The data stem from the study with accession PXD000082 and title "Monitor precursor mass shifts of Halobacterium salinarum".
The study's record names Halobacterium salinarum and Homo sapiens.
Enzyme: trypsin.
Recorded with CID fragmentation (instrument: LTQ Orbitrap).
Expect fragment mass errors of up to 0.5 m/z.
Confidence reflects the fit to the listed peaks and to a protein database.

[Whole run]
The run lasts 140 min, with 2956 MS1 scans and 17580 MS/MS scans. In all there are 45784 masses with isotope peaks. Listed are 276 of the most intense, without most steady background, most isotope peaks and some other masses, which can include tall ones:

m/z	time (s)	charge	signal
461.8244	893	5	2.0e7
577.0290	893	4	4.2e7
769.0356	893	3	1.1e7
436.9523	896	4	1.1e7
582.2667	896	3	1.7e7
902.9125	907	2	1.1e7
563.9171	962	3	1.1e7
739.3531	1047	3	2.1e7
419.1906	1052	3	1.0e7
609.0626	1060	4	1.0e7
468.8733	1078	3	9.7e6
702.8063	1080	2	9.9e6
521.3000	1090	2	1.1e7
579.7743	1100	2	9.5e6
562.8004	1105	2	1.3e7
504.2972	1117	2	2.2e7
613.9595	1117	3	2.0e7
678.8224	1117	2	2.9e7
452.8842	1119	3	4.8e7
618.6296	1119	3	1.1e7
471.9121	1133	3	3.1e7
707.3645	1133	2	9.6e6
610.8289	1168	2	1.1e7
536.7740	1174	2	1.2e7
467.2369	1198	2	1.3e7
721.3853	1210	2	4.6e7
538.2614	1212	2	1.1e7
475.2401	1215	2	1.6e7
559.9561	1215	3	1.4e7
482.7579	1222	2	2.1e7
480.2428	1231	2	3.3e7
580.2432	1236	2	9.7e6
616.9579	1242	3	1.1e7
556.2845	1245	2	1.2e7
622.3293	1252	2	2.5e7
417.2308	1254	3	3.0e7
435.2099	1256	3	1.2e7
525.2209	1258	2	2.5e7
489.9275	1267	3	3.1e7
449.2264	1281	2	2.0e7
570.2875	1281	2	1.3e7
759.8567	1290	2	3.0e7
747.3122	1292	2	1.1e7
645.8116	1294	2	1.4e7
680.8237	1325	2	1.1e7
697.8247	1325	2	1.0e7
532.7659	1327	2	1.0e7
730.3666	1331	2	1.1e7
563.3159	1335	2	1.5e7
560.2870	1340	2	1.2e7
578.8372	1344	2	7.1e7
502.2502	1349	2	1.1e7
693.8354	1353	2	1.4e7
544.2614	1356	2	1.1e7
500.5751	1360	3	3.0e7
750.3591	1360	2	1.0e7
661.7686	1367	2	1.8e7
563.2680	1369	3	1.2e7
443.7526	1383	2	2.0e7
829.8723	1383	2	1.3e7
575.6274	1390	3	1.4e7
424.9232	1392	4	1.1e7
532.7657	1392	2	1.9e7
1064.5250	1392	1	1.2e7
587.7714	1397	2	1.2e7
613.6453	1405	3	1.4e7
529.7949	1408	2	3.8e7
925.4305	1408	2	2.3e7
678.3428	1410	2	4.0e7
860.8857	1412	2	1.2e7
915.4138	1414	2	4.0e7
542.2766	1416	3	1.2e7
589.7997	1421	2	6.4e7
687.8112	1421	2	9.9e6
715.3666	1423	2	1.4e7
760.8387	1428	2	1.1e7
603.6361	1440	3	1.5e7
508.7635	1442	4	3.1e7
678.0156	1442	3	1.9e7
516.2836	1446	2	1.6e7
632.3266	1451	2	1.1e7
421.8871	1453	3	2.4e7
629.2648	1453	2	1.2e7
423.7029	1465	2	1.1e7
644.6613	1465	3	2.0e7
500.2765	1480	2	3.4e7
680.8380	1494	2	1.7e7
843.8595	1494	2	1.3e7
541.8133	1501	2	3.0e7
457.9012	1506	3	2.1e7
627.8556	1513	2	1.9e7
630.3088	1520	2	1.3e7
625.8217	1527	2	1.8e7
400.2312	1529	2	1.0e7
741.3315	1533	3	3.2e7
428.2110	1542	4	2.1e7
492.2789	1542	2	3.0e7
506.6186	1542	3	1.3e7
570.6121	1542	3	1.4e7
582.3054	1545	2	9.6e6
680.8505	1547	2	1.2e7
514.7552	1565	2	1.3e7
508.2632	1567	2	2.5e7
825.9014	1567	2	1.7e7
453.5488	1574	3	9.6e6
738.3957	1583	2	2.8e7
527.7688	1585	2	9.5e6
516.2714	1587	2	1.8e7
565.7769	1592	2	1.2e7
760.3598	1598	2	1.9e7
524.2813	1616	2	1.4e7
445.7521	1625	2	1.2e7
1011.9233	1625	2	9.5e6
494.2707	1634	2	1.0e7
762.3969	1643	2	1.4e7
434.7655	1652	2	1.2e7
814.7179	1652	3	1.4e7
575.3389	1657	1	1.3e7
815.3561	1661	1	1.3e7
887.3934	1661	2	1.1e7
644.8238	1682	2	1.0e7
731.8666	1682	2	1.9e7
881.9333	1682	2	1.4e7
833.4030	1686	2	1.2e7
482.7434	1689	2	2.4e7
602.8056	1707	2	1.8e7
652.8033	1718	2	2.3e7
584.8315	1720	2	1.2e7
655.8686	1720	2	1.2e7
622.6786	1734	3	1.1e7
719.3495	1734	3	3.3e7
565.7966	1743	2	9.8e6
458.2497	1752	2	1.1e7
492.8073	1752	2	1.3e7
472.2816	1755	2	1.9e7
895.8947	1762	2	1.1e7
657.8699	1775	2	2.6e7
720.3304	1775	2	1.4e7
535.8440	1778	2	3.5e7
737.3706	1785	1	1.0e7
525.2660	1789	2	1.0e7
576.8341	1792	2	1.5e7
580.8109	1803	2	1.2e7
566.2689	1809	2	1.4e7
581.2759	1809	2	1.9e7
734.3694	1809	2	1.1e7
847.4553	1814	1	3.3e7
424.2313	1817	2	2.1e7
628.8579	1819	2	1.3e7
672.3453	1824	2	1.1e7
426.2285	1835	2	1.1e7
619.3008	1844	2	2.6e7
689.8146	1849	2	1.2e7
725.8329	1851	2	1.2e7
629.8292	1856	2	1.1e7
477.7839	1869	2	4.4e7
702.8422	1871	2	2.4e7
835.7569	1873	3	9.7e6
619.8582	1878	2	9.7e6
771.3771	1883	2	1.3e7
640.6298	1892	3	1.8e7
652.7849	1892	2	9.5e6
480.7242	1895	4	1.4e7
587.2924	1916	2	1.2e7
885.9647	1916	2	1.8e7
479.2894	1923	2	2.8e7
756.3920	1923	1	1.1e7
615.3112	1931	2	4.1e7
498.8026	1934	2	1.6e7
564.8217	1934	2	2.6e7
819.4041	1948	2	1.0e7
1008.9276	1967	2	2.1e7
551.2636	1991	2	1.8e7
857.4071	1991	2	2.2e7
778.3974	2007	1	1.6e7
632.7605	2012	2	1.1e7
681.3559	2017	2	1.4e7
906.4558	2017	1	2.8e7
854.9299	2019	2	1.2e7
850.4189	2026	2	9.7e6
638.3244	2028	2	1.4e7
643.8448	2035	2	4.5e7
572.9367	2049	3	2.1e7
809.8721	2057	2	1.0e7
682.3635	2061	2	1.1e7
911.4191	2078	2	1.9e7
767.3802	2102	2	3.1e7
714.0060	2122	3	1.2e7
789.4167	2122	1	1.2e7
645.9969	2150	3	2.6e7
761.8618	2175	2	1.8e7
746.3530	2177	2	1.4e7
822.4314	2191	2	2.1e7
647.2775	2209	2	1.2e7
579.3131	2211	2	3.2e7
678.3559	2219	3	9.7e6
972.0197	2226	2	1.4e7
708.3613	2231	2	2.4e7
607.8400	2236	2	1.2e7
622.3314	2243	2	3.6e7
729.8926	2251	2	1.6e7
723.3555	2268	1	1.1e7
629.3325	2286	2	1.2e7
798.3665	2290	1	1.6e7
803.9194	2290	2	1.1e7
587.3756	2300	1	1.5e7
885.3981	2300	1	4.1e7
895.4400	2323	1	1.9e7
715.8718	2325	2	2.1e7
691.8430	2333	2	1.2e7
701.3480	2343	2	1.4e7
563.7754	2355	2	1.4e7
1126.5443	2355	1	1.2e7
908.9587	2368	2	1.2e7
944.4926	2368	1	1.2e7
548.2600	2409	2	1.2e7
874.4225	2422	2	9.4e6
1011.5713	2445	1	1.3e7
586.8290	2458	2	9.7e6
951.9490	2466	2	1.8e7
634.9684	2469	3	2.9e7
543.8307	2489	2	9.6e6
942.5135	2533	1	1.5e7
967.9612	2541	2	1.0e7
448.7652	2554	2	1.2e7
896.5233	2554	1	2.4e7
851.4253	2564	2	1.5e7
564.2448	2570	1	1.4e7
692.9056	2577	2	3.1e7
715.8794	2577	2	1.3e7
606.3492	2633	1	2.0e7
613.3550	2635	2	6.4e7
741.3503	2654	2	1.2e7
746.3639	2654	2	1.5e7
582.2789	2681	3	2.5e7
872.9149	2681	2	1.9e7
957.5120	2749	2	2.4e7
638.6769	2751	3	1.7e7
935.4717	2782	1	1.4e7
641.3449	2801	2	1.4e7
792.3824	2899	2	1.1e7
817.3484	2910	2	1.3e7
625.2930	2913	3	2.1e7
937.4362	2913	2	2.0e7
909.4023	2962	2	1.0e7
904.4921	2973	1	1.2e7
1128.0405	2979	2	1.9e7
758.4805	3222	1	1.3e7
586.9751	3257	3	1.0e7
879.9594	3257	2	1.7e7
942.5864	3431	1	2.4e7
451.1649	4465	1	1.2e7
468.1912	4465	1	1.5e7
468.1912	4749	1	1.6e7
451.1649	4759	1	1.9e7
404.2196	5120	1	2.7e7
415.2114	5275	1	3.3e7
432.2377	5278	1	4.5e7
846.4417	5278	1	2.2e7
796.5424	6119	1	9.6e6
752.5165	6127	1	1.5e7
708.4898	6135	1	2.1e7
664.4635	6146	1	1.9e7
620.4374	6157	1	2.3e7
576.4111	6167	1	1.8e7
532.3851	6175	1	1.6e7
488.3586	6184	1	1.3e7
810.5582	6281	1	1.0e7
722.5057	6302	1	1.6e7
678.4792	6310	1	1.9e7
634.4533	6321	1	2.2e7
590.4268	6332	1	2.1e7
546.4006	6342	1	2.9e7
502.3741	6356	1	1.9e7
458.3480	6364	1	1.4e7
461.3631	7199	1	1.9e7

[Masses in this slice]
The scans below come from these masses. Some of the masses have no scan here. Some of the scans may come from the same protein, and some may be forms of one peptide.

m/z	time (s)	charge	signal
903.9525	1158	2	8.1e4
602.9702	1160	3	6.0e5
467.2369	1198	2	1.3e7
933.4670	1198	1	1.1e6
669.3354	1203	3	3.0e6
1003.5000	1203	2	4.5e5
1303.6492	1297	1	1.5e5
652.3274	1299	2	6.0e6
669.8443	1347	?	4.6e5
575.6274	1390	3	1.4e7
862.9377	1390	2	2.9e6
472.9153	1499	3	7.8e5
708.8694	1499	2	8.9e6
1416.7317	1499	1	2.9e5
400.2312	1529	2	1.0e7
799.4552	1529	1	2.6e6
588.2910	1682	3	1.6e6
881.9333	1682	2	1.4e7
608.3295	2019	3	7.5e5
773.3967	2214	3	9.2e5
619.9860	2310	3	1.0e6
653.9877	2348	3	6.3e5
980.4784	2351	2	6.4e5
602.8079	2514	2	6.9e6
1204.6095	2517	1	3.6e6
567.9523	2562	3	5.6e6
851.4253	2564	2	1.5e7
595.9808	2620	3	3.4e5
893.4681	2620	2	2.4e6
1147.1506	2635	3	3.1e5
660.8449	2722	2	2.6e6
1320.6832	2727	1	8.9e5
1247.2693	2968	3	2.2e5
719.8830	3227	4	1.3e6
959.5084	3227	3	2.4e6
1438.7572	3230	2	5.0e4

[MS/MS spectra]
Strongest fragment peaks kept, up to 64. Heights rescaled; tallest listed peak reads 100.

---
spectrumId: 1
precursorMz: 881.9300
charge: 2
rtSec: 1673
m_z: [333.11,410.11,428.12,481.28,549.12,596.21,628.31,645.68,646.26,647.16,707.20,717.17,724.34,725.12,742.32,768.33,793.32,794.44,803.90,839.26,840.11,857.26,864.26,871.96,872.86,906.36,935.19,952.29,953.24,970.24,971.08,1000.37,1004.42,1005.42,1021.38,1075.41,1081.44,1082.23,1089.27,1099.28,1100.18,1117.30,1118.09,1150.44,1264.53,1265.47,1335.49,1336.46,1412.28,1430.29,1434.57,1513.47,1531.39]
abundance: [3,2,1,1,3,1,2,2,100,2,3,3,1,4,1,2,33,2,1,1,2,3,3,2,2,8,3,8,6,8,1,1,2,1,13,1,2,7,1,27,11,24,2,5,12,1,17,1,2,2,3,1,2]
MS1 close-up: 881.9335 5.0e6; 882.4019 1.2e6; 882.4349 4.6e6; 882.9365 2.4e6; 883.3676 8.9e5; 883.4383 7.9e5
Explained peaks:
333.11 → y3 +TGR
549.12 → y5 +SE
646.26 → y6 +P
793.32 → y7 +F
906.36 → y8 +L
1021.38 → y9 +D
1150.44 → y10 +E
1264.53 → y11 +N
1335.49 → y12 +A
1434.57 → y13 +V
428.12 → b5
742.32 → b8 +ANE
857.26 → b9 +D
970.24 → b10 +L
1117.30 → b11 +F
628.31 → y6-H2O
410.11 → b5-H2O
596.21 → b7-NH3
725.12 → b8-NH3
839.26 → b9-H2O
952.29 → b10-H2O
647.16 → y6 isotope
794.44 → y7 isotope
953.24 → b10-H2O isotope
971.08 → b10 isotope
1265.47 → y11 isotope
1336.46 → y12 isotope
ID: VGATVANEDLFPSETGR [99%]
From: Pyridoxal phosphate-dependent aminotransferase (VNG_1524C, Q9HPQ4)

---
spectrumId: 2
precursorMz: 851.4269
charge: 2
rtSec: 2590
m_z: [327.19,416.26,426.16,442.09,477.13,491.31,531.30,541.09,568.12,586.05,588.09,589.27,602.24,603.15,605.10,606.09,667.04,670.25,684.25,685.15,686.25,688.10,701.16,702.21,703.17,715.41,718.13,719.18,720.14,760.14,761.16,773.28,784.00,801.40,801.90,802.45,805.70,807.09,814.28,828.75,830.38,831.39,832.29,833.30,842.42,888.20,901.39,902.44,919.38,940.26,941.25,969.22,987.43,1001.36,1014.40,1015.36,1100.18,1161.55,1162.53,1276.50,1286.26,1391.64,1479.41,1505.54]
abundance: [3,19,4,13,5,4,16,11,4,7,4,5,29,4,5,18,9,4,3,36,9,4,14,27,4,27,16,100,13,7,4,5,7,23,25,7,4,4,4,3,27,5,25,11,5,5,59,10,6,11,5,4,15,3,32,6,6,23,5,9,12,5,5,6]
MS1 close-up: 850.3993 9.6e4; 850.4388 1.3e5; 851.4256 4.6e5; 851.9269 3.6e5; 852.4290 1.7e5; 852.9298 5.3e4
Explained peaks:
416.26 → y3 +IQR
531.30 → y4 +D
602.24 → y5 +A
715.41 → y6 +I
830.38 → y7 +D
901.39 → y8 +A
1014.40 → y9 +I
1161.55 → y10 +F
1276.50 → y11 +D
1391.64 → y12 +D
1505.54 → y13 +N
801.90 → y14²⁺ +P
426.16 → b4
541.09 → b5 +D
688.10 → b6 +F
801.40 → b7 +I
987.43 → b9 +AD
670.25 → b6-H2O
969.22 → b9-H2O
773.28 → a7
842.42 → precursor-H2O²⁺
603.15 → y5 isotope
831.39 → y7 isotope
902.44 → y8 isotope
1015.36 → y9 isotope
1162.53 → y10 isotope
ID: VPNDDFIADIADIQR [99%]
From: Pyridoxal phosphate-dependent aminotransferase (VNG_1524C, Q9HPQ4)

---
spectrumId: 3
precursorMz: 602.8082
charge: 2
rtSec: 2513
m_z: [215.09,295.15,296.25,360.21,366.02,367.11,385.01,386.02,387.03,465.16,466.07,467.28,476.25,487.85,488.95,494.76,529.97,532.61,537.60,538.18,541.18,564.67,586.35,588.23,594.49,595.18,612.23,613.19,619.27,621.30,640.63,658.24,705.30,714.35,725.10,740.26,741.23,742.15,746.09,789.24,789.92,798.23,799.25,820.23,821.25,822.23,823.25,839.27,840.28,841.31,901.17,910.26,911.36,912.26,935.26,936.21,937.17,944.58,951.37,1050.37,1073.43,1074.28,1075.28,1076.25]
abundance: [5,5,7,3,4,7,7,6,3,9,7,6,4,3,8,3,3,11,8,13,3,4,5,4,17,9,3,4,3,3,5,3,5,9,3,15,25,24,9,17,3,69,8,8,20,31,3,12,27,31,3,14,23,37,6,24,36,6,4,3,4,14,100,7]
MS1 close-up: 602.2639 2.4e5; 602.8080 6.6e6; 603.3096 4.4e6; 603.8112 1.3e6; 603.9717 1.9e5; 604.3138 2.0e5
Explained peaks:
295.15 → y2 +YL
366.02 → y3 +A
465.16 → y4 +V
820.23 → y7 +PEE
935.26 → y8 +D
385.01 → b4
740.26 → b7 +PEE
839.27 → b8 +V
910.26 → b9 +A
1073.43 → b10 +Y
705.30 → y6-H2O
367.11 → b4-H2O
821.25 → b8-H2O
ID: GVIDPEEVAYL [90%]
From: Pyridoxal phosphate-dependent aminotransferase (VNG_1524C, Q9HPQ4)

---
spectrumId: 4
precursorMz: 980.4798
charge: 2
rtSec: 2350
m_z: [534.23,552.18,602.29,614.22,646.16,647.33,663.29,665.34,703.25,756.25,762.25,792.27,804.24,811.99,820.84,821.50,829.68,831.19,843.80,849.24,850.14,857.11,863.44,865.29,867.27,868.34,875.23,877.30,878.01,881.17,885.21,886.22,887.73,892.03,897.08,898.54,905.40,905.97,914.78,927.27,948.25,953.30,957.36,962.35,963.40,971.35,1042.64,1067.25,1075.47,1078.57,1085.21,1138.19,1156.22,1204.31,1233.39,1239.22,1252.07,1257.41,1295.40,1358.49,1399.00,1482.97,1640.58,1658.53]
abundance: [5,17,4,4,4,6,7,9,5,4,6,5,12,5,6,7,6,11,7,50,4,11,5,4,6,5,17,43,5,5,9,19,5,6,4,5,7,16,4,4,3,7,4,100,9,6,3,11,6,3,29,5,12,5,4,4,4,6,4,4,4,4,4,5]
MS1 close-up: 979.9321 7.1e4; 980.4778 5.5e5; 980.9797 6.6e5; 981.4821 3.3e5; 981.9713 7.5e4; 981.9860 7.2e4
Explained peaks:
602.29 → y6
703.25 → y7 +T
804.24 → y8 +T
875.23 → y9 +A
1075.47 → y11 +SI
1204.31 → y12 +E
614.22 → b7
756.25 → b9 +AA
885.21 → b10 +E
1085.21 → b12 +SI
1156.22 → b13 +A
1358.49 → b15 +TT
1658.53 → b18 +NDA
867.27 → b10-H2O
1067.25 → b12-H2O
1640.58 → b18-H2O
857.11 → y9-H2O or a10
ID: AIAGDADAAESIATTNDALGI [90%]
From: Glyceraldehyde-3-phosphate dehydrogenase (gap, Q9HSS7)

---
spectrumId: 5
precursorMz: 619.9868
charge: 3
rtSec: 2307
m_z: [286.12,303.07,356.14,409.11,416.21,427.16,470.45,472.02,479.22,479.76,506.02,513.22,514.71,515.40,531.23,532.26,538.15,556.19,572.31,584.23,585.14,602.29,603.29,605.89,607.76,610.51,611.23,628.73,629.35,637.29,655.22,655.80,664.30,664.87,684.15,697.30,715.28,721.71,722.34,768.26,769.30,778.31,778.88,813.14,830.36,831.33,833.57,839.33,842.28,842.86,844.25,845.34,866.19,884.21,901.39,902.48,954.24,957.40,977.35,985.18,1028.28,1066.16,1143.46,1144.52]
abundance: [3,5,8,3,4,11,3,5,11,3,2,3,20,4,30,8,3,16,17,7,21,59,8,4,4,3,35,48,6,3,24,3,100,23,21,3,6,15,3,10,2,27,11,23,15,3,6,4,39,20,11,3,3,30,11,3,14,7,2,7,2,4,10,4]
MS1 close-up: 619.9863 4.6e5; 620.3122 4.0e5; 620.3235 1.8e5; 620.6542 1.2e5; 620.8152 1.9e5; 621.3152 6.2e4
Relative to scan 2, the neutral mass is about 156.10 Da heavier. Shared peaks include that scan's y3, y4, y5, y6, y7 and y8. Shifted by that mass: scan 2's b6 to 844.25 (b7 here), b7 to 957.40 (b8 here), b9 to 1143.46 (b10 here).
Explained peaks:
303.07 → y2 +QR
416.21 → y3 +I
531.23 → y4 +D
602.29 → y5 +A
715.28 → y6 +I
830.36 → y7 +D
901.39 → y8 +A
844.25 → b7
957.40 → b8 +I
479.22 → b8²⁺
514.71 → b9²⁺ +A
1143.46 → b10 +D
628.73 → b11²⁺ +I
664.30 → b12²⁺ +A
721.71 → b13²⁺ +D
778.31 → b14²⁺ +I
842.28 → b15²⁺ +Q
286.12 → y2-NH3
513.22 → y4-H2O
584.23 → y5-H2O
585.14 → y5-NH3
655.22 → b12-H2O²⁺
572.31 → b10²⁺ or y10-H2O²⁺
532.26 → y4 isotope
603.29 → y5 isotope
831.33 → y7 isotope
845.34 → b7 isotope
902.48 → y8 isotope
ID: RVPNDDFIADIADIQR [99%]
From: Pyridoxal phosphate-dependent aminotransferase (VNG_1524C, Q9HPQ4)

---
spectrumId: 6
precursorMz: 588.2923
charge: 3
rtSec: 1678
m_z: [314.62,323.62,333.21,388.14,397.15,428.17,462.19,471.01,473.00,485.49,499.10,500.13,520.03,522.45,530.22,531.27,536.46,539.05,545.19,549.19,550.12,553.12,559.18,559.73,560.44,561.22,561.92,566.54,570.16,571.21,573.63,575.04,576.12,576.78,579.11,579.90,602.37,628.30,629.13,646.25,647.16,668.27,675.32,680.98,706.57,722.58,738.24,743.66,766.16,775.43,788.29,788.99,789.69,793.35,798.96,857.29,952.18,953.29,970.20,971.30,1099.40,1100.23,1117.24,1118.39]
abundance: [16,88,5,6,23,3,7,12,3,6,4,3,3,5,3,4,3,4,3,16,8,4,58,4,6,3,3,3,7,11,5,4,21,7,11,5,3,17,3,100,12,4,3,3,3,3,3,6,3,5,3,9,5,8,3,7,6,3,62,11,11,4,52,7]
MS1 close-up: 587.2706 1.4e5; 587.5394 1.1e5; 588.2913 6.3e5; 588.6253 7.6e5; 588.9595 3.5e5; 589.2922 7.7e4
The same neutral mass as scan 1, at another charge and at about the same time. The peaks in common include scan 1's b5, b9, y3, y5, y6 and y7.
Explained peaks:
333.21 → y3 +TGR
462.19 → y4 +E
549.19 → y5 +S
646.25 → y6 +P
323.62 → y6²⁺
793.35 → y7 +F
397.15 → y7²⁺
576.12 → y10²⁺ +EDL
668.27 → y12²⁺ +AN
428.17 → b5
857.29 → b9
559.18 → b11²⁺ +LF
628.30 → y6-H2O
1099.40 → b11-H2O
629.13 → y6-H2O isotope
647.16 → y6 isotope
1100.23 → b11-H2O isotope
ID: VGATVANEDLFPSETGR [99%]
From: Pyridoxal phosphate-dependent aminotransferase (VNG_1524C, Q9HPQ4)

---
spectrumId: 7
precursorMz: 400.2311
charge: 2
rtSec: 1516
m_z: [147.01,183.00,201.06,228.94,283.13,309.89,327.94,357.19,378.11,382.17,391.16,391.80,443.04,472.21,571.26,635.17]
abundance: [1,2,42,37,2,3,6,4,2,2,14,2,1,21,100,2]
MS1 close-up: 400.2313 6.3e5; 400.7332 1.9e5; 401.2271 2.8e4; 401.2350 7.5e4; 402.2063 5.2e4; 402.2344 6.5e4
Explained peaks:
147.01 → y1 +K
357.19 → y3 +PL
472.21 → y4 +D
571.26 → y5 +V
228.94 → b2 +DL
327.94 → b3 +V
201.06 → a2
391.16 → precursor-H2O²⁺
ID: DLVDPLK [98%]
From: Pyridoxal phosphate-dependent aminotransferase (VNG_1524C, Q9HPQ4)

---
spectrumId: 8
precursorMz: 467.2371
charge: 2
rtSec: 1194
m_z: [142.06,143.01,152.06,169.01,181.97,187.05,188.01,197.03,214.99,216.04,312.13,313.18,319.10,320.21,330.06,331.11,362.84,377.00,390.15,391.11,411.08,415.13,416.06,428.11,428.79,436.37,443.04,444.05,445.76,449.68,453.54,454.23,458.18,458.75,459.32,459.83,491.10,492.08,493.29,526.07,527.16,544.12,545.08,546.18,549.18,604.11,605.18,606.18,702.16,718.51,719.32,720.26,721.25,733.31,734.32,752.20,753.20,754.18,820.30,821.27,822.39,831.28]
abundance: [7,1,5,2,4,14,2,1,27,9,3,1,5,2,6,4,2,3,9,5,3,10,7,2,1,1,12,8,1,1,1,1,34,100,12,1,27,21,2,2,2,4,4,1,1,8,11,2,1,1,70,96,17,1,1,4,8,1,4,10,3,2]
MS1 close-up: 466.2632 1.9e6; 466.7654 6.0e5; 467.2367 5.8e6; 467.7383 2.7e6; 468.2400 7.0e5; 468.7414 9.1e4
Explained peaks:
181.97 → y1 +Y
319.10 → y2 +H
390.15 → y3 +A
491.10 → y4 +T
604.11 → y5 +I
719.32 → y6 +D
820.30 → y7 +T
214.99 → b2 +LT
330.06 → b3 +D
443.04 → b4 +I
544.12 → b5 +T
752.20 → b7 +AH
312.13 → b3-H2O
526.07 → b5-H2O
187.05 → a2
415.13 → a4
458.18 → precursor-H2O²⁺
ID: LTDITAHY [99%]
From: Pyridoxal phosphate-dependent aminotransferase (VNG_1524C, Q9HPQ4)

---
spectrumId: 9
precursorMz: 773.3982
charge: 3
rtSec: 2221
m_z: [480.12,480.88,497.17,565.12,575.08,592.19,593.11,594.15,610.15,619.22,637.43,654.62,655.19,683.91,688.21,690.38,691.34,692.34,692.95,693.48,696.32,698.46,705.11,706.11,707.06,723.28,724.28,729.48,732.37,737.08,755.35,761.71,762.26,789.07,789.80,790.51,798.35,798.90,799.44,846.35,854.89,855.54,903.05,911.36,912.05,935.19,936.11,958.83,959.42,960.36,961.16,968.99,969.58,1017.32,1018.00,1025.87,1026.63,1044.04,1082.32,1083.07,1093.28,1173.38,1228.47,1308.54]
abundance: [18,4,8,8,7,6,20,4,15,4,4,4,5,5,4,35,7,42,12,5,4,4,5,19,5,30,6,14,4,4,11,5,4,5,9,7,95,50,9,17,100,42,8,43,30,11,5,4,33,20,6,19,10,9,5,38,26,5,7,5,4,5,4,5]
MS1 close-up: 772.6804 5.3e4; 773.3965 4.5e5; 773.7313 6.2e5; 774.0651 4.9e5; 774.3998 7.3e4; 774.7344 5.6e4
Explained peaks:
959.42 → y9
1173.38 → y11 +TI
692.34 → y13²⁺ +PI
798.35 → y15²⁺ +PD
854.89 → y16²⁺ +L
911.36 → y17²⁺ +I
968.99 → y18²⁺ +D
1025.87 → y19²⁺ +N
497.17 → b5
610.15 → b6 +I
723.28 → b7 +L
935.19 → b9 +PD
1044.04 → b20²⁺
592.19 → b6-H2O
593.11 → b6-NH3
480.12 → b5-NH3 or y9²⁺
789.80 → y15-NH3²⁺ or y15-H2O²⁺
846.35 → y16-NH3²⁺ or y16-H2O²⁺
594.15 → b6-NH3 isotope
724.28 → b7 isotope
936.11 → b9 isotope
960.36 → y9 isotope
ID: GPINDILPDPITIPSHHGPDVN [99%]
From: Glyceraldehyde-3-phosphate dehydrogenase (gap, Q9HSS7)

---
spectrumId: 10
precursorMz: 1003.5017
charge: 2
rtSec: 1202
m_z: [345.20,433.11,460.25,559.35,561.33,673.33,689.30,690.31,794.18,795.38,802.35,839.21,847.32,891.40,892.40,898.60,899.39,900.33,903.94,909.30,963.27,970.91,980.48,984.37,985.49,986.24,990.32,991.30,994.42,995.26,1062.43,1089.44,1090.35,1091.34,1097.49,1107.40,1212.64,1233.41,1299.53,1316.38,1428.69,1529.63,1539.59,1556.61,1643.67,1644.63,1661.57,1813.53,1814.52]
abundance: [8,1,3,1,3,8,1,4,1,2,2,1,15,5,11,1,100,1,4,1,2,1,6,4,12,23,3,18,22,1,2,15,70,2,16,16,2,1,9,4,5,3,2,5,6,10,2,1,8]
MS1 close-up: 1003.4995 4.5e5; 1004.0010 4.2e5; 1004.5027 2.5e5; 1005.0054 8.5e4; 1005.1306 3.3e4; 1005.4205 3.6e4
Explained peaks:
345.20 → y3 +AVR
460.25 → y4 +D
673.33 → y6 +NV
802.35 → y7 +E
899.39 → y8 +P
1097.49 → y10 +VV
1299.53 → y12 +SD
1428.69 → y13 +E
1556.61 → y14 +Q
847.32 → y15²⁺ +H
903.94 → y16²⁺ +I
909.30 → b8
1107.40 → b10 +VV
1661.57 → b15
433.11 → b4-NH3
561.33 → b5-NH3
689.30 → b6-H2O
690.31 → b6-NH3
891.40 → b8-H2O
892.40 → b8-NH3
990.32 → b9-H2O
991.30 → b9-NH3
1089.44 → b10-H2O
1090.35 → b10-NH3
1316.38 → b12-NH3
1529.63 → b14-NH3
1643.67 → b15-H2O
1644.63 → b15-NH3
994.42 → precursor-H2O²⁺
900.33 → y8 isotope
1091.34 → b10-NH3 isotope
ID: QAIHQESDVVPENVDAVR [99%]
From: Glyceraldehyde-3-phosphate dehydrogenase (gap, Q9HSS7)

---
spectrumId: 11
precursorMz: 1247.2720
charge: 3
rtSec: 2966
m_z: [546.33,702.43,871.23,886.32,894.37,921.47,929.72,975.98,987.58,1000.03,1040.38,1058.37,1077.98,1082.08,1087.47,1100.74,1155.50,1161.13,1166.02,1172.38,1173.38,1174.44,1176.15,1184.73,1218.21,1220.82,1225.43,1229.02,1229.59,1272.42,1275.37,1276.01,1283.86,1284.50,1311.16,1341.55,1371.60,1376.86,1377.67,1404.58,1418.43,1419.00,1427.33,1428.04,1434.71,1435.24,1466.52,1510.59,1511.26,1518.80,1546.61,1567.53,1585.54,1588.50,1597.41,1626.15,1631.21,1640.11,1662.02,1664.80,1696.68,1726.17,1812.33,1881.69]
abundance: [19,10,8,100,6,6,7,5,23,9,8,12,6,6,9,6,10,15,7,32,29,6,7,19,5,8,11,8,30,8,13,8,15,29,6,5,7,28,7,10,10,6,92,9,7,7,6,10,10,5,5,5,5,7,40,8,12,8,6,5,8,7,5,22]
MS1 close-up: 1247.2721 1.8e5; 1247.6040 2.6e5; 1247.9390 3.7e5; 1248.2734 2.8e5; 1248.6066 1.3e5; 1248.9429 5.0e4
Explained peaks:
546.33 → y5
702.43 → y7 +GV
886.32 → y9 +PS
987.58 → y10 +T
1058.37 → y11 +A
1272.42 → y13 +VD
1371.60 → y14 +V
1585.54 → y16 +DV
894.37 → y18²⁺ +DS
929.72 → y19²⁺ +A
1100.74 → y22²⁺ +DLI
1435.24 → y29²⁺
1640.11 → y34²⁺
871.23 → b9
1172.38 → b12 +ETA
1229.59 → b13 +G
1881.69 → b19
1077.98 → b22²⁺ +ADS
1184.73 → b24²⁺ +DV
1341.55 → b27²⁺ +VVD
1376.86 → b28²⁺ +A
1427.33 → b29²⁺ +T
1597.41 → b33²⁺
1626.15 → b34²⁺ +G
1662.02 → b35²⁺ +A
1726.17 → b36²⁺ +E
1040.38 → y11-H2O
1567.53 → y16-H2O
1311.16 → y27-H2O²⁺
1546.61 → y32-H2O²⁺
1176.15 → b24-H2O²⁺
1225.43 → b25-H2O²⁺
1418.43 → b29-H2O²⁺
1510.59 → b31-H2O²⁺
1155.50 → b12-NH3 or y12-H2O
1284.50 → y26²⁺ or b26²⁺
1631.21 → y34-NH3²⁺ or y34-H2O²⁺
ID: ADQFPAAGIETAGPVDDLIADSDVVVDATPSGVGAENR [90%]
From: Glyceraldehyde-3-phosphate dehydrogenase (gap, Q9HSS7)

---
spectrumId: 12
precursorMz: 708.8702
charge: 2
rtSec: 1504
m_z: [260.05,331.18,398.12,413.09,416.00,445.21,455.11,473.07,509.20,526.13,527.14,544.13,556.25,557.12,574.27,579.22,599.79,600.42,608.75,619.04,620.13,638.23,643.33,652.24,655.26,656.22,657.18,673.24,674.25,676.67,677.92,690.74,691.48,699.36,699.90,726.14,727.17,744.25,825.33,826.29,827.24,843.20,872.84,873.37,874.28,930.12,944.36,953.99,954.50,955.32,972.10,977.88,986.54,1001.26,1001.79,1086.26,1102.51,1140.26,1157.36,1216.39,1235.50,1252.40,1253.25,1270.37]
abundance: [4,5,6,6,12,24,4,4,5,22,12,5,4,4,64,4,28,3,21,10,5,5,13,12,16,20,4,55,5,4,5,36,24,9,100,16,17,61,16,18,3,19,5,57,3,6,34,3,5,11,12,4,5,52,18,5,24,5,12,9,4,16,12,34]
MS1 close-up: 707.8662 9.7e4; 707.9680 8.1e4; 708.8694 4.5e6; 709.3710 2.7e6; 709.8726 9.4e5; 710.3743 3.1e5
Explained peaks:
260.05 → y2 +IK
331.18 → y3 +A
445.21 → y4 +N
574.27 → y5 +E
873.37 → y8 +EAV
944.36 → y9 +A
1001.26 → y10 +G
1102.51 → y11 +T
1216.39 → y12 +N
608.75 → y12²⁺
652.24 → y13²⁺ +S
416.00 → b4
473.07 → b5 +G
544.13 → b6 +A
843.20 → b9 +EAV
1086.26 → b11 +EN
1157.36 → b12 +A
1270.37 → b13 +I
556.25 → y5-H2O
599.79 → y12-H2O²⁺
643.33 → y13-H2O²⁺
398.12 → b4-H2O
455.11 → b5-H2O
526.13 → b6-H2O
825.33 → b9-H2O
826.29 → b9-NH3
954.50 → b10-H2O
955.32 → b10-NH3
1252.40 → b13-H2O
655.26 → b7-H2O or y6-H2O
656.22 → b7-NH3 or y6-NH3
673.24 → y6 or b7
726.14 → b8-H2O or y7-H2O
727.17 → b8-NH3 or y7-NH3
744.25 → y7 or b8
699.90 → precursor-H2O²⁺
827.24 → b9-NH3 isotope
874.28 → y8 isotope
1253.25 → b13-H2O isotope
ID: LSNTGAEAVENAIK [99%]
From: Pyridoxal phosphate-dependent aminotransferase (VNG_1524C, Q9HPQ4)

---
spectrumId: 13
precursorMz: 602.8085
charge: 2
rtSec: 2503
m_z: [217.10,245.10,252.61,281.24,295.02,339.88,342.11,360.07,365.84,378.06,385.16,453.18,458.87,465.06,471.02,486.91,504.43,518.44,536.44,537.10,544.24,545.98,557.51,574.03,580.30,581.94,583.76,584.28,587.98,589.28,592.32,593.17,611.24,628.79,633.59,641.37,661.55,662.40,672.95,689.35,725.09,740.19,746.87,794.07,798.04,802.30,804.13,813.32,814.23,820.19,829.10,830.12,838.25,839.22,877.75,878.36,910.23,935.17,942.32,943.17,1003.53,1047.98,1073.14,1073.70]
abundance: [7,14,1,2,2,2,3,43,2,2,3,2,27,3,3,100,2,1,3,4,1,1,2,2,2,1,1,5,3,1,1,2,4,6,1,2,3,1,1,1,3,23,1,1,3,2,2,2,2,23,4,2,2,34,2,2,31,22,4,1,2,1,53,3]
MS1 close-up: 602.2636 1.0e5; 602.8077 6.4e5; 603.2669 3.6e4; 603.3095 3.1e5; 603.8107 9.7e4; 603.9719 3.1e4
Same precursor as scan 3 and at about the same time. Recurring here: scan 3's b8, b9, b10, y2, y3, y4, y7 and y8.
Explained peaks:
295.02 → y2 +YL
365.84 → y3 +A
465.06 → y4 +V
820.19 → y7 +PEE
935.17 → y8 +D
385.16 → b4
611.24 → b6 +PE
740.19 → b7 +E
839.22 → b8 +V
910.23 → b9 +A
1073.14 → b10 +Y
593.17 → b6-H2O
ID: GVIDPEEVAYL [99%]
From: Pyridoxal phosphate-dependent aminotransferase (VNG_1524C, Q9HPQ4)

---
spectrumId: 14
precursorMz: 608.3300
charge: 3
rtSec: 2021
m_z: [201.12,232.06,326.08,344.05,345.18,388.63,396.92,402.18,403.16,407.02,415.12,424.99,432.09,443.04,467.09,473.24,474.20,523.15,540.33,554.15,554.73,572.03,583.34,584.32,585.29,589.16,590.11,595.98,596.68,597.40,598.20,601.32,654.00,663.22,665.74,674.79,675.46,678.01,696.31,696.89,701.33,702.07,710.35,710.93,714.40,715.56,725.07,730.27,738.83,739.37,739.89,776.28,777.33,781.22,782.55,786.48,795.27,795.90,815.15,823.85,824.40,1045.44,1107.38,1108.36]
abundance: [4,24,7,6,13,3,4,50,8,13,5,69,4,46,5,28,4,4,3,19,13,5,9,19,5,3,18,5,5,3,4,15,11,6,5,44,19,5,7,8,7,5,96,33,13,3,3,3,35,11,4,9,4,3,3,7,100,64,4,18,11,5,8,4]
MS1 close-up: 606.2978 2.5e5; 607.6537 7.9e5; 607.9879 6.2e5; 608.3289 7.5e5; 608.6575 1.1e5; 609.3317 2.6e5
Explained peaks:
232.06 → y2 +GR
345.18 → y3 +L
402.18 → y4 +G
473.24 → y5 +A
601.32 → y6 +Q
714.40 → y7 +I
1045.44 → y10 +SDE
523.15 → y10²⁺
678.01 → y13²⁺ +PVI
467.09 → b4
663.22 → b6 +PV
776.28 → b7 +I
388.63 → b7²⁺
1107.38 → b10 +SDE
554.15 → b10²⁺
674.79 → b12²⁺ +IQ
710.35 → b13²⁺ +A
738.83 → b14²⁺ +G
795.27 → b15²⁺ +L
823.85 → b16²⁺ +G
583.34 → y6-H2O
584.32 → y6-NH3
701.33 → b13-H2O²⁺
326.08 → a3
403.16 → y4 isotope
474.20 → y5 isotope
585.29 → y6-NH3 isotope
715.56 → y7 isotope
777.33 → b7 isotope
1108.36 → b10 isotope
ID: THDIPVISDEIQAGLGR via the M+2 peak [90%]
From: Pyridoxal phosphate-dependent aminotransferase (VNG_1524C, Q9HPQ4)

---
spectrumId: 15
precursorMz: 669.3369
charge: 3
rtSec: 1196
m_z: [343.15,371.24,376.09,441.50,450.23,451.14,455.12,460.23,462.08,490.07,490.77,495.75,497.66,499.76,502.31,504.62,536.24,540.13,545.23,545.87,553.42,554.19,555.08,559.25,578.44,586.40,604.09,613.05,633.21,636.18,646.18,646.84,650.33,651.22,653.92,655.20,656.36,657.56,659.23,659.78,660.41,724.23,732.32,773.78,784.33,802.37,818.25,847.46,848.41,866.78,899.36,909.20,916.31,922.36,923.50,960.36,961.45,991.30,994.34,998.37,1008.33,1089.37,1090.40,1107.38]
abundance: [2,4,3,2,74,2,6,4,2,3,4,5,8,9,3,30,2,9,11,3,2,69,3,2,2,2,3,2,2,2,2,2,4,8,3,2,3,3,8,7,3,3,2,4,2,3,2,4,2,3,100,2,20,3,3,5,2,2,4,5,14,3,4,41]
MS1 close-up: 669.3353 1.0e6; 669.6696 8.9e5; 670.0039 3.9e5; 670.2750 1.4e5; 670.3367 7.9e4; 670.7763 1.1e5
Same neutral mass as scan 10, at another charge and at about the same time. Shared peaks include scan 10's b10, y4, y7, y8 and y15²⁺.
Explained peaks:
460.23 → y4
559.25 → y5 +V
802.37 → y7 +EN
899.36 → y8 +P
998.37 → y9 +V
499.76 → y9²⁺
650.33 → y12²⁺ +SDV
847.46 → y15²⁺ +HQE
450.23 → b4
455.12 → b8²⁺
1008.33 → b9 +V
504.62 → b9²⁺
1107.38 → b10 +V
554.19 → b10²⁺
724.23 → b13²⁺ +PEN
773.78 → b14²⁺ +V
866.78 → b16²⁺ +DA
916.31 → b17²⁺ +V
655.20 → y6-H2O
540.13 → y10-H2O²⁺
545.23 → b10-H2O²⁺
451.14 → b4 isotope
ID: QAIHQESDVVPENVDAVR [99%]
From: Glyceraldehyde-3-phosphate dehydrogenase (gap, Q9HSS7)

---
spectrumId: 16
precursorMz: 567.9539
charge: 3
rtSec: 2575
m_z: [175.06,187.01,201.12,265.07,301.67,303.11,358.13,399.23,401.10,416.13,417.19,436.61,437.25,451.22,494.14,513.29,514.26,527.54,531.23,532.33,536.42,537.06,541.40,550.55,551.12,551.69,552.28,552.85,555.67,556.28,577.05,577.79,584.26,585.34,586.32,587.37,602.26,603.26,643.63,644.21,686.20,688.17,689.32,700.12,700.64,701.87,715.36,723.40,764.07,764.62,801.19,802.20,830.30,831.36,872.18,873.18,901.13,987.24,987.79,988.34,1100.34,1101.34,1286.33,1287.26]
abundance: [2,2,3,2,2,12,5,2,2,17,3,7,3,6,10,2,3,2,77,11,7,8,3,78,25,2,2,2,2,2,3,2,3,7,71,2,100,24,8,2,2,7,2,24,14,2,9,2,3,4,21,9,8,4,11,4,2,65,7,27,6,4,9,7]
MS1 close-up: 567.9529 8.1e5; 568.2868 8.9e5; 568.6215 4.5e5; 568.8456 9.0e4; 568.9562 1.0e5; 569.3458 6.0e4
The same neutral mass as scan 2, at another charge and at about the same time. The peaks in common include that scan's b6, b7, b9, y3, y4, y5, y6 and y7.
Explained peaks:
303.11 → y2 +QR
416.13 → y3 +I
531.23 → y4 +D
602.26 → y5 +A
301.67 → y5²⁺
715.36 → y6 +I
358.13 → y6²⁺
830.30 → y7 +D
451.22 → y8²⁺ +A
688.17 → b6
801.19 → b7 +I
401.10 → b7²⁺
872.18 → b8 +A
436.61 → b8²⁺
987.24 → b9 +D
494.14 → b9²⁺
1100.34 → b10 +I
550.55 → b10²⁺
586.32 → b11²⁺ +A
1286.33 → b12 +D
643.63 → b12²⁺
700.12 → b13²⁺ +I
584.26 → y5-H2O
417.19 → y3 isotope
532.33 → y4 isotope
603.26 → y5 isotope
689.32 → b6 isotope
802.20 → b7 isotope
831.36 → y7 isotope
873.18 → b8 isotope
1101.34 → b10 isotope
1287.26 → b12 isotope
ID: VPNDDFIADIADIQR [99%]
From: Pyridoxal phosphate-dependent aminotransferase (VNG_1524C, Q9HPQ4)

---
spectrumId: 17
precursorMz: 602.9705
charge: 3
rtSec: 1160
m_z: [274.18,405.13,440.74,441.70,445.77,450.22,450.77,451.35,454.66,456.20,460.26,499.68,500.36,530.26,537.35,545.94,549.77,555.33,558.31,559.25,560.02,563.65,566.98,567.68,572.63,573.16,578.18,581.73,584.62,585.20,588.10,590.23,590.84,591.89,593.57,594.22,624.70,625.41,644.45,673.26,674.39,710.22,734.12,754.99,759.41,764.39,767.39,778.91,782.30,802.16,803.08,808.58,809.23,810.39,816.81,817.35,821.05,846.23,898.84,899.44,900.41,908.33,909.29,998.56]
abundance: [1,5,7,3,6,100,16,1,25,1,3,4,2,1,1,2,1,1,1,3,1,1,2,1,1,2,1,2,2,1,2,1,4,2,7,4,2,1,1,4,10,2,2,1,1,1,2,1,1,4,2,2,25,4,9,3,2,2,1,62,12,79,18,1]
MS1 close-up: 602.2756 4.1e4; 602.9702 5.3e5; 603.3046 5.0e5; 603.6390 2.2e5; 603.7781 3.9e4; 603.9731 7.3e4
Relative to scan 10, this peptide measures about 199.10 Da lighter. Recurring here: that scan's y4, y6, y7 and y8. Shifted by that mass: scan 10's b8 to 710.22 (b6 here), b10 to 908.33 (b8 here).
Explained peaks:
460.26 → y4
559.25 → y5 +V
673.26 → y6 +N
802.16 → y7 +E
899.44 → y8 +P
450.22 → y8²⁺
499.68 → y9²⁺ +V
710.22 → b6
809.23 → b7 +V
405.13 → b7²⁺
908.33 → b8 +V
454.66 → b8²⁺
674.39 → b12²⁺
816.81 → b15²⁺ +DAV
445.77 → b8-H2O²⁺
803.08 → y7 isotope
810.39 → b7 isotope
900.41 → y8 isotope
909.29 → b8 isotope
ID: IHQESDVVPENVDAVR [99%]
From: Glyceraldehyde-3-phosphate dehydrogenase (gap, Q9HSS7)

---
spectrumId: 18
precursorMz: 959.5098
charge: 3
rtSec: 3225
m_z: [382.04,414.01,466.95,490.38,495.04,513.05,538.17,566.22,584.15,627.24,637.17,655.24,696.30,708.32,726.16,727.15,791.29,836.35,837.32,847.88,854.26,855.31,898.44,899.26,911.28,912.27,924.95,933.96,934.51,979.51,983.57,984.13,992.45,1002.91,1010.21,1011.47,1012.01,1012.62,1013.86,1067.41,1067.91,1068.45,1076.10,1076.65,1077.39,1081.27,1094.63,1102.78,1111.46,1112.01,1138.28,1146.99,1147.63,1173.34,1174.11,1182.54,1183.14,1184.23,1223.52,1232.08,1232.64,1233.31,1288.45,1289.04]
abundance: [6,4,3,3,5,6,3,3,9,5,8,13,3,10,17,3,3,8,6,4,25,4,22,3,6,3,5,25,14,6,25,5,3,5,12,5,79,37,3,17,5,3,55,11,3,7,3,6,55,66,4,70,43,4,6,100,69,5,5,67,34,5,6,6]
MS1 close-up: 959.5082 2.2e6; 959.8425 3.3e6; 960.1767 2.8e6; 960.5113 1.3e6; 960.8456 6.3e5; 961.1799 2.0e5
Explained peaks:
696.30 → y6
979.51 → y9 +GLL
1094.63 → y10 +D
847.88 → y16²⁺
898.44 → y17²⁺ +T
933.96 → y18²⁺ +A
983.57 → y19²⁺ +V
1012.01 → y20²⁺ +G
1076.10 → y21²⁺ +Q
1112.01 → y22²⁺ +A
1146.99 → y23²⁺ +A
1232.08 → y25²⁺ +VA
414.01 → b5
513.05 → b6 +V
584.15 → b7 +A
655.24 → b8 +A
726.16 → b9 +A
854.26 → b10 +Q
911.28 → b11 +G
1010.21 → b12 +V
1077.39 → y10-NH3
495.04 → b6-H2O
566.22 → b7-H2O
637.17 → b8-H2O
708.32 → b9-H2O
836.35 → b10-H2O
992.45 → b12-H2O
1067.41 → y21-NH3²⁺ or y21-H2O²⁺
1182.54 → b14 or y24²⁺
727.15 → b9 isotope
855.31 → b10 isotope
912.27 → b11 isotope
ID: GAGDIVAAAQGVATIDAITSDGLLDHVVAR [99%]
From: Pyridoxal phosphate-dependent aminotransferase (VNG_1524C, Q9HPQ4)

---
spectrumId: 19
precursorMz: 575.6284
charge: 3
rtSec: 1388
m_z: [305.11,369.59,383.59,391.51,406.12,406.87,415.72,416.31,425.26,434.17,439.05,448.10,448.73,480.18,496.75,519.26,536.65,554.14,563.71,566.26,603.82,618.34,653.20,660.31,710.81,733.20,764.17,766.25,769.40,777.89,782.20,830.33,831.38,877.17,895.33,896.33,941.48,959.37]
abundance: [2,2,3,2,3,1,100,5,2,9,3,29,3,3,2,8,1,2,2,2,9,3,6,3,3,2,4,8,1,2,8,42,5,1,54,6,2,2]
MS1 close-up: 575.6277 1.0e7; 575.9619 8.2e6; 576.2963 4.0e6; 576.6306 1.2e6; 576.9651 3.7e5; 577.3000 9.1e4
Explained peaks:
406.12 → y4
519.26 → y5 +I
618.34 → y6 +V
733.20 → y7 +D
830.33 → y8 +P
415.72 → y8²⁺
959.37 → y9 +E
480.18 → y9²⁺
653.20 → b6
766.25 → b7 +I
383.59 → b7²⁺
895.33 → b8 +E
448.10 → b8²⁺
603.82 → b11²⁺ +PDV
660.31 → b12²⁺ +I
710.81 → b13²⁺ +T
831.38 → y8 isotope
896.33 → b8 isotope
ID: GIDHTEIEPDVITSAK [99%]
From: Pyridoxal phosphate-dependent aminotransferase (VNG_1524C, Q9HPQ4)

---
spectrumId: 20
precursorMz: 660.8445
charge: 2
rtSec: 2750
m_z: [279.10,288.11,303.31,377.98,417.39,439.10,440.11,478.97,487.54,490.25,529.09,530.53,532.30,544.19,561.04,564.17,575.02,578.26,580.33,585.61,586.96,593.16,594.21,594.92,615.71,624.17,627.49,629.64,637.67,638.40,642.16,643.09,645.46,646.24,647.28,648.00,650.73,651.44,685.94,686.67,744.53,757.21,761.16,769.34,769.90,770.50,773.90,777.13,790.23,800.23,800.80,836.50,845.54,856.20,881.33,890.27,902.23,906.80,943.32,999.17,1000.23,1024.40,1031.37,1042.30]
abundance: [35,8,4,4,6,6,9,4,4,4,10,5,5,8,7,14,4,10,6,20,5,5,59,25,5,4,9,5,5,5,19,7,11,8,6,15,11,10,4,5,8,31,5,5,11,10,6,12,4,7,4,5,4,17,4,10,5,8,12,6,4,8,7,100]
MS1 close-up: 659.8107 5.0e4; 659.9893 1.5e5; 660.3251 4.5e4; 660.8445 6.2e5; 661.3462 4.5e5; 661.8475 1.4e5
Explained peaks:
279.10 → y2 +PY
377.98 → y3 +V
564.17 → y5 +VS
777.13 → y8 +GGV
890.27 → y9 +I
544.19 → b5
757.21 → b8 +GGV
856.20 → b9 +V
943.32 → b10 +S
1042.30 → b11 +V
1024.40 → b11-H2O
651.44 → precursor-H2O²⁺
ID: GFPEIGGVVSVPY [98%]
From: Pyridoxal phosphate-dependent aminotransferase (VNG_1524C, Q9HPQ4)

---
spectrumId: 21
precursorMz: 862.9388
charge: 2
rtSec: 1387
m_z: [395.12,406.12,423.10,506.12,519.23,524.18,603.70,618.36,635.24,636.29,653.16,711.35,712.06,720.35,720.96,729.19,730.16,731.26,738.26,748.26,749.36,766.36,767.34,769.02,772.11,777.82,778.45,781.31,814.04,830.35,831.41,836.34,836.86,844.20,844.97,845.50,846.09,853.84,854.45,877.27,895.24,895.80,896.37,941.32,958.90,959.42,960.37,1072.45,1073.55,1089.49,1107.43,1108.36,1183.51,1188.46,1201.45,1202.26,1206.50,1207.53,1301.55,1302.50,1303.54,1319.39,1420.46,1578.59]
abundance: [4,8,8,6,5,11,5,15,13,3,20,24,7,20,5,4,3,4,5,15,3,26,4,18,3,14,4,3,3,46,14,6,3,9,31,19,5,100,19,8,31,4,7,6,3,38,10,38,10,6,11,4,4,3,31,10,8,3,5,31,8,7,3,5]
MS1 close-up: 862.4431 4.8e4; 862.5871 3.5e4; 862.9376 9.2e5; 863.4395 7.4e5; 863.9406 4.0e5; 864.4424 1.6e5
The same neutral mass as scan 19, in a different charge state and at about the same time. The peaks in common include that scan's b7, b8, b11²⁺, y4, y5, y6, y8 and y9.
Explained peaks:
406.12 → y4
519.23 → y5 +I
618.36 → y6 +V
830.35 → y8 +PD
959.42 → y9 +E
1072.45 → y10 +I
1201.45 → y11 +E
1302.50 → y12 +T
720.35 → y13²⁺ +H
777.82 → y14²⁺ +D
423.10 → b4
524.18 → b5 +T
653.16 → b6 +E
766.36 → b7 +I
895.24 → b8 +E
1107.43 → b10 +PD
1206.50 → b11 +V
603.70 → b11²⁺
1420.46 → b13 +IT
1578.59 → b15 +SA
941.32 → y9-H2O
1183.51 → y11-H2O
769.02 → y14-H2O²⁺
506.12 → b5-H2O
635.24 → b6-H2O
748.26 → b7-H2O
877.27 → b8-H2O
1089.49 → b10-H2O
1188.46 → b11-H2O
1301.55 → b12-H2O
395.12 → a4
738.26 → a7
711.35 → y13-H2O²⁺ or b13²⁺
853.84 → precursor-H2O²⁺
636.29 → b6-H2O isotope
749.36 → b7-H2O isotope
767.34 → b7 isotope
831.41 → y8 isotope
960.37 → y9 isotope
1073.55 → y10 isotope
1108.36 → b10 isotope
1202.26 → y11 isotope
1207.53 → b11 isotope
1303.54 → y12 isotope
ID: GIDHTEIEPDVITSAK [99%]
From: Pyridoxal phosphate-dependent aminotransferase (VNG_1524C, Q9HPQ4)

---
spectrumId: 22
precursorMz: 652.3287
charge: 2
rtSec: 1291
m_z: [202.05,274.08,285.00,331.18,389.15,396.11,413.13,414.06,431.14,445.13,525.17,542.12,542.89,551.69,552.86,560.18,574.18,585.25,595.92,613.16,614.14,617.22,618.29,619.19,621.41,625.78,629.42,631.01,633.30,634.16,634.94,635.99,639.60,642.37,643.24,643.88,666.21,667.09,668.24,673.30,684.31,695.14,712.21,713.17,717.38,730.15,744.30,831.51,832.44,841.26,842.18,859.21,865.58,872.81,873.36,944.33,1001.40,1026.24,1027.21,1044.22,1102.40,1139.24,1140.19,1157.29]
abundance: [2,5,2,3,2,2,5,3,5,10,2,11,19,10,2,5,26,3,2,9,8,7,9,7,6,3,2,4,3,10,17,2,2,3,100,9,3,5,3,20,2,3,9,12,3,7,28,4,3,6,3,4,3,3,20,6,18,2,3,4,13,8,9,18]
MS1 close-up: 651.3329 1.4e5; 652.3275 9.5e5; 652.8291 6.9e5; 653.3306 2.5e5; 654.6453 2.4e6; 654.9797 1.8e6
Relative to scan 12, this peptide measures about 113.08 Da lighter. Shared peaks include scan 12's y3, y4, y5, y8, y9, y10 and y11. Shifted by that mass: that scan's b6 to 431.14 (b5 here), b9 to 730.15 (b8 here), b12 to 1044.22 (b11 here), b13 to 1157.29 (b12 here).
Explained peaks:
331.18 → y3 +AIK
445.13 → y4 +N
574.18 → y5 +E
673.30 → y6 +V
744.30 → y7 +A
873.36 → y8 +E
944.33 → y9 +A
1001.40 → y10 +G
1102.40 → y11 +T
551.69 → y11²⁺
202.05 → b2 +SN
431.14 → b5 +TGA
560.18 → b6 +E
631.01 → b7 +A
730.15 → b8 +V
859.21 → b9 +E
1044.22 → b11 +NA
1157.29 → b12 +I
285.00 → b3-H2O
413.13 → b5-H2O
542.12 → b6-H2O
613.16 → b7-H2O
712.21 → b8-H2O
713.17 → b8-NH3
841.26 → b9-H2O
1026.24 → b11-H2O
1027.21 → b11-NH3
643.24 → precursor-H2O²⁺
ID: SNTGAEAVENAIK [99%]
From: Pyridoxal phosphate-dependent aminotransferase (VNG_1524C, Q9HPQ4)

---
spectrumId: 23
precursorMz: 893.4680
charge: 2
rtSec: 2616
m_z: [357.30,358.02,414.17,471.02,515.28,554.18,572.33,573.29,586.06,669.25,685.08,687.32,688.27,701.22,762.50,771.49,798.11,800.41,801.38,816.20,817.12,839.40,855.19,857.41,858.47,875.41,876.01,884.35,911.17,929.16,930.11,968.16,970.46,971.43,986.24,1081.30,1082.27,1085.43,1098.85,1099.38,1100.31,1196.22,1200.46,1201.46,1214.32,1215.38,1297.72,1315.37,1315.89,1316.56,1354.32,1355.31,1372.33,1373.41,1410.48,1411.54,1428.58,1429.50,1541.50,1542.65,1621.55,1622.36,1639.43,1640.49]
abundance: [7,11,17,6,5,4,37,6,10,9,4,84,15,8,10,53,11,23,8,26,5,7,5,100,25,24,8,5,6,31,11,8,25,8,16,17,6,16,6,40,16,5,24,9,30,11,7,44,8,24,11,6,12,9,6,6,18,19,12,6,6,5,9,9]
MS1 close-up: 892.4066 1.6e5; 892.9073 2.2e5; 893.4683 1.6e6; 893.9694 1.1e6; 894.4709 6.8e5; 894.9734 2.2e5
Explained peaks:
357.30 → y3 +PLK
414.17 → y4 +G
515.28 → y5 +T
572.33 → y6 +G
687.32 → y7 +D
800.41 → y8 +I
857.41 → y9 +G
970.46 → y10 +L
1085.43 → y11 +D
1200.46 → y12 +D
1315.37 → y13 +D
1428.58 → y14 +L
1541.50 → y15 +L
771.49 → y15²⁺
358.02 → b3 +IML
471.02 → b4 +L
586.06 → b5 +D
701.22 → b6 +D
816.20 → b7 +D
929.16 → b8 +L
986.24 → b9 +G
1099.38 → b10 +I
1214.32 → b11 +D
1372.33 → b13 +GT
1429.50 → b14 +G
1639.43 → b16 +PL
554.18 → y6-H2O
669.25 → y7-H2O
839.40 → y9-H2O
1410.48 → y14-H2O
798.11 → b7-H2O
911.17 → b8-H2O
968.16 → b9-H2O
1081.30 → b10-H2O
1621.55 → b16-H2O
884.35 → precursor-H2O²⁺
573.29 → y6 isotope
688.27 → y7 isotope
801.38 → y8 isotope
817.12 → b7 isotope
858.47 → y9 isotope
930.11 → b8 isotope
971.43 → y10 isotope
1082.27 → b10-H2O isotope
1100.31 → b10 isotope
1201.46 → y12 isotope
1215.38 → b11 isotope
1373.41 → b13 isotope
1542.65 → y15 isotope
1622.36 → b16-H2O isotope
1640.49 → b16 isotope
ID: IMLLDDDLGIDGTGPLK [99%]
From: Glyceraldehyde-3-phosphate dehydrogenase (gap, Q9HSS7)

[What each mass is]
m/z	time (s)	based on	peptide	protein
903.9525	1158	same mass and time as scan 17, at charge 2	IHQESDVVPENVDAVR	gap
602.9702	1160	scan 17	IHQESDVVPENVDAVR	gap
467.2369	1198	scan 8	LTDITAHY	Pyridoxal phosphate-dependent aminotransferase (Q9HPQ4)
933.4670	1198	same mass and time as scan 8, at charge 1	LTDITAHY	Pyridoxal phosphate-dependent aminotransferase (Q9HPQ4)
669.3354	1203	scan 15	QAIHQESDVVPENVDAVR	gap
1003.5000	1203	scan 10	QAIHQESDVVPENVDAVR	gap
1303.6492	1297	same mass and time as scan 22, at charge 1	SNTGAEAVENAIK	Pyridoxal phosphate-dependent aminotransferase (Q9HPQ4)
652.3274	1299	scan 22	SNTGAEAVENAIK	Pyridoxal phosphate-dependent aminotransferase (Q9HPQ4)
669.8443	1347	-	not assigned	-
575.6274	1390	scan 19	GIDHTEIEPDVITSAK	Pyridoxal phosphate-dependent aminotransferase (Q9HPQ4)
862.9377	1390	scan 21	GIDHTEIEPDVITSAK	Pyridoxal phosphate-dependent aminotransferase (Q9HPQ4)
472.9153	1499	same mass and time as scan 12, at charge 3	LSNTGAEAVENAIK	Pyridoxal phosphate-dependent aminotransferase (Q9HPQ4)
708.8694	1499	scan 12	LSNTGAEAVENAIK	Pyridoxal phosphate-dependent aminotransferase (Q9HPQ4)
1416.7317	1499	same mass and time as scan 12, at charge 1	LSNTGAEAVENAIK	Pyridoxal phosphate-dependent aminotransferase (Q9HPQ4)
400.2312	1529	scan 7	DLVDPLK	Pyridoxal phosphate-dependent aminotransferase (Q9HPQ4)
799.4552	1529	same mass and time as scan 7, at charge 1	DLVDPLK	Pyridoxal phosphate-dependent aminotransferase (Q9HPQ4)
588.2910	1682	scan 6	VGATVANEDLFPSETGR	Pyridoxal phosphate-dependent aminotransferase (Q9HPQ4)
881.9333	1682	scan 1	VGATVANEDLFPSETGR	Pyridoxal phosphate-dependent aminotransferase (Q9HPQ4)
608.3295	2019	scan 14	THDIPVISDEIQAGLGR via the M+2 peak	Pyridoxal phosphate-dependent aminotransferase (Q9HPQ4)
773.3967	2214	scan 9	GPINDILPDPITIPSHHGPDVN	gap
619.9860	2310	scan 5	RVPNDDFIADIADIQR	Pyridoxal phosphate-dependent aminotransferase (Q9HPQ4)
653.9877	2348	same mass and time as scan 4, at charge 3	AIAGDADAAESIATTNDALGI	gap
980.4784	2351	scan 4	AIAGDADAAESIATTNDALGI	gap
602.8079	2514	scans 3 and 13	GVIDPEEVAYL	Pyridoxal phosphate-dependent aminotransferase (Q9HPQ4)
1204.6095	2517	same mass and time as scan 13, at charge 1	GVIDPEEVAYL	Pyridoxal phosphate-dependent aminotransferase (Q9HPQ4)
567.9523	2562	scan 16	VPNDDFIADIADIQR	Pyridoxal phosphate-dependent aminotransferase (Q9HPQ4)
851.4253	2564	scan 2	VPNDDFIADIADIQR	Pyridoxal phosphate-dependent aminotransferase (Q9HPQ4)
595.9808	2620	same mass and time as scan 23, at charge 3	IMLLDDDLGIDGTGPLK	gap
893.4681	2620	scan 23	IMLLDDDLGIDGTGPLK	gap
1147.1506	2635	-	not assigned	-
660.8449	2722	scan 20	GFPEIGGVVSVPY	Pyridoxal phosphate-dependent aminotransferase (Q9HPQ4)
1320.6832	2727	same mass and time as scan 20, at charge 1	GFPEIGGVVSVPY	Pyridoxal phosphate-dependent aminotransferase (Q9HPQ4)
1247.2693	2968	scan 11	ADQFPAAGIETAGPVDDLIADSDVVVDATPSGVGAENR	gap
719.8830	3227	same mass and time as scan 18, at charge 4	GAGDIVAAAQGVATIDAITSDGLLDHVVAR	Pyridoxal phosphate-dependent aminotransferase (Q9HPQ4)
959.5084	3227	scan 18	GAGDIVAAAQGVATIDAITSDGLLDHVVAR	Pyridoxal phosphate-dependent aminotransferase (Q9HPQ4)
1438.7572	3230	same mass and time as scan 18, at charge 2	GAGDIVAAAQGVATIDAITSDGLLDHVVAR	Pyridoxal phosphate-dependent aminotransferase (Q9HPQ4)

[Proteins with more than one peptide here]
- Scans 1, 2, 3, 5, 6, 7, 8, 12, 13, 14, 16, 18, 19, 20, 21 and 22: 12 peptides of Pyridoxal phosphate-dependent aminotransferase (VNG_1524C, Q9HPQ4). These scans cover residues 86-92, 121-128, 135-148, 185-197, 227-237, 249-281, 287-302, 306-322 and 328-357 of its 458 residues.
- Scans 4, 9, 10, 11, 15, 17 and 23: 6 peptides of Glyceraldehyde-3-phosphate dehydrogenase (gap, Q9HSS7). These scans cover residues 58-95, 178-199, 247-263 and 297-335 of its 335 residues.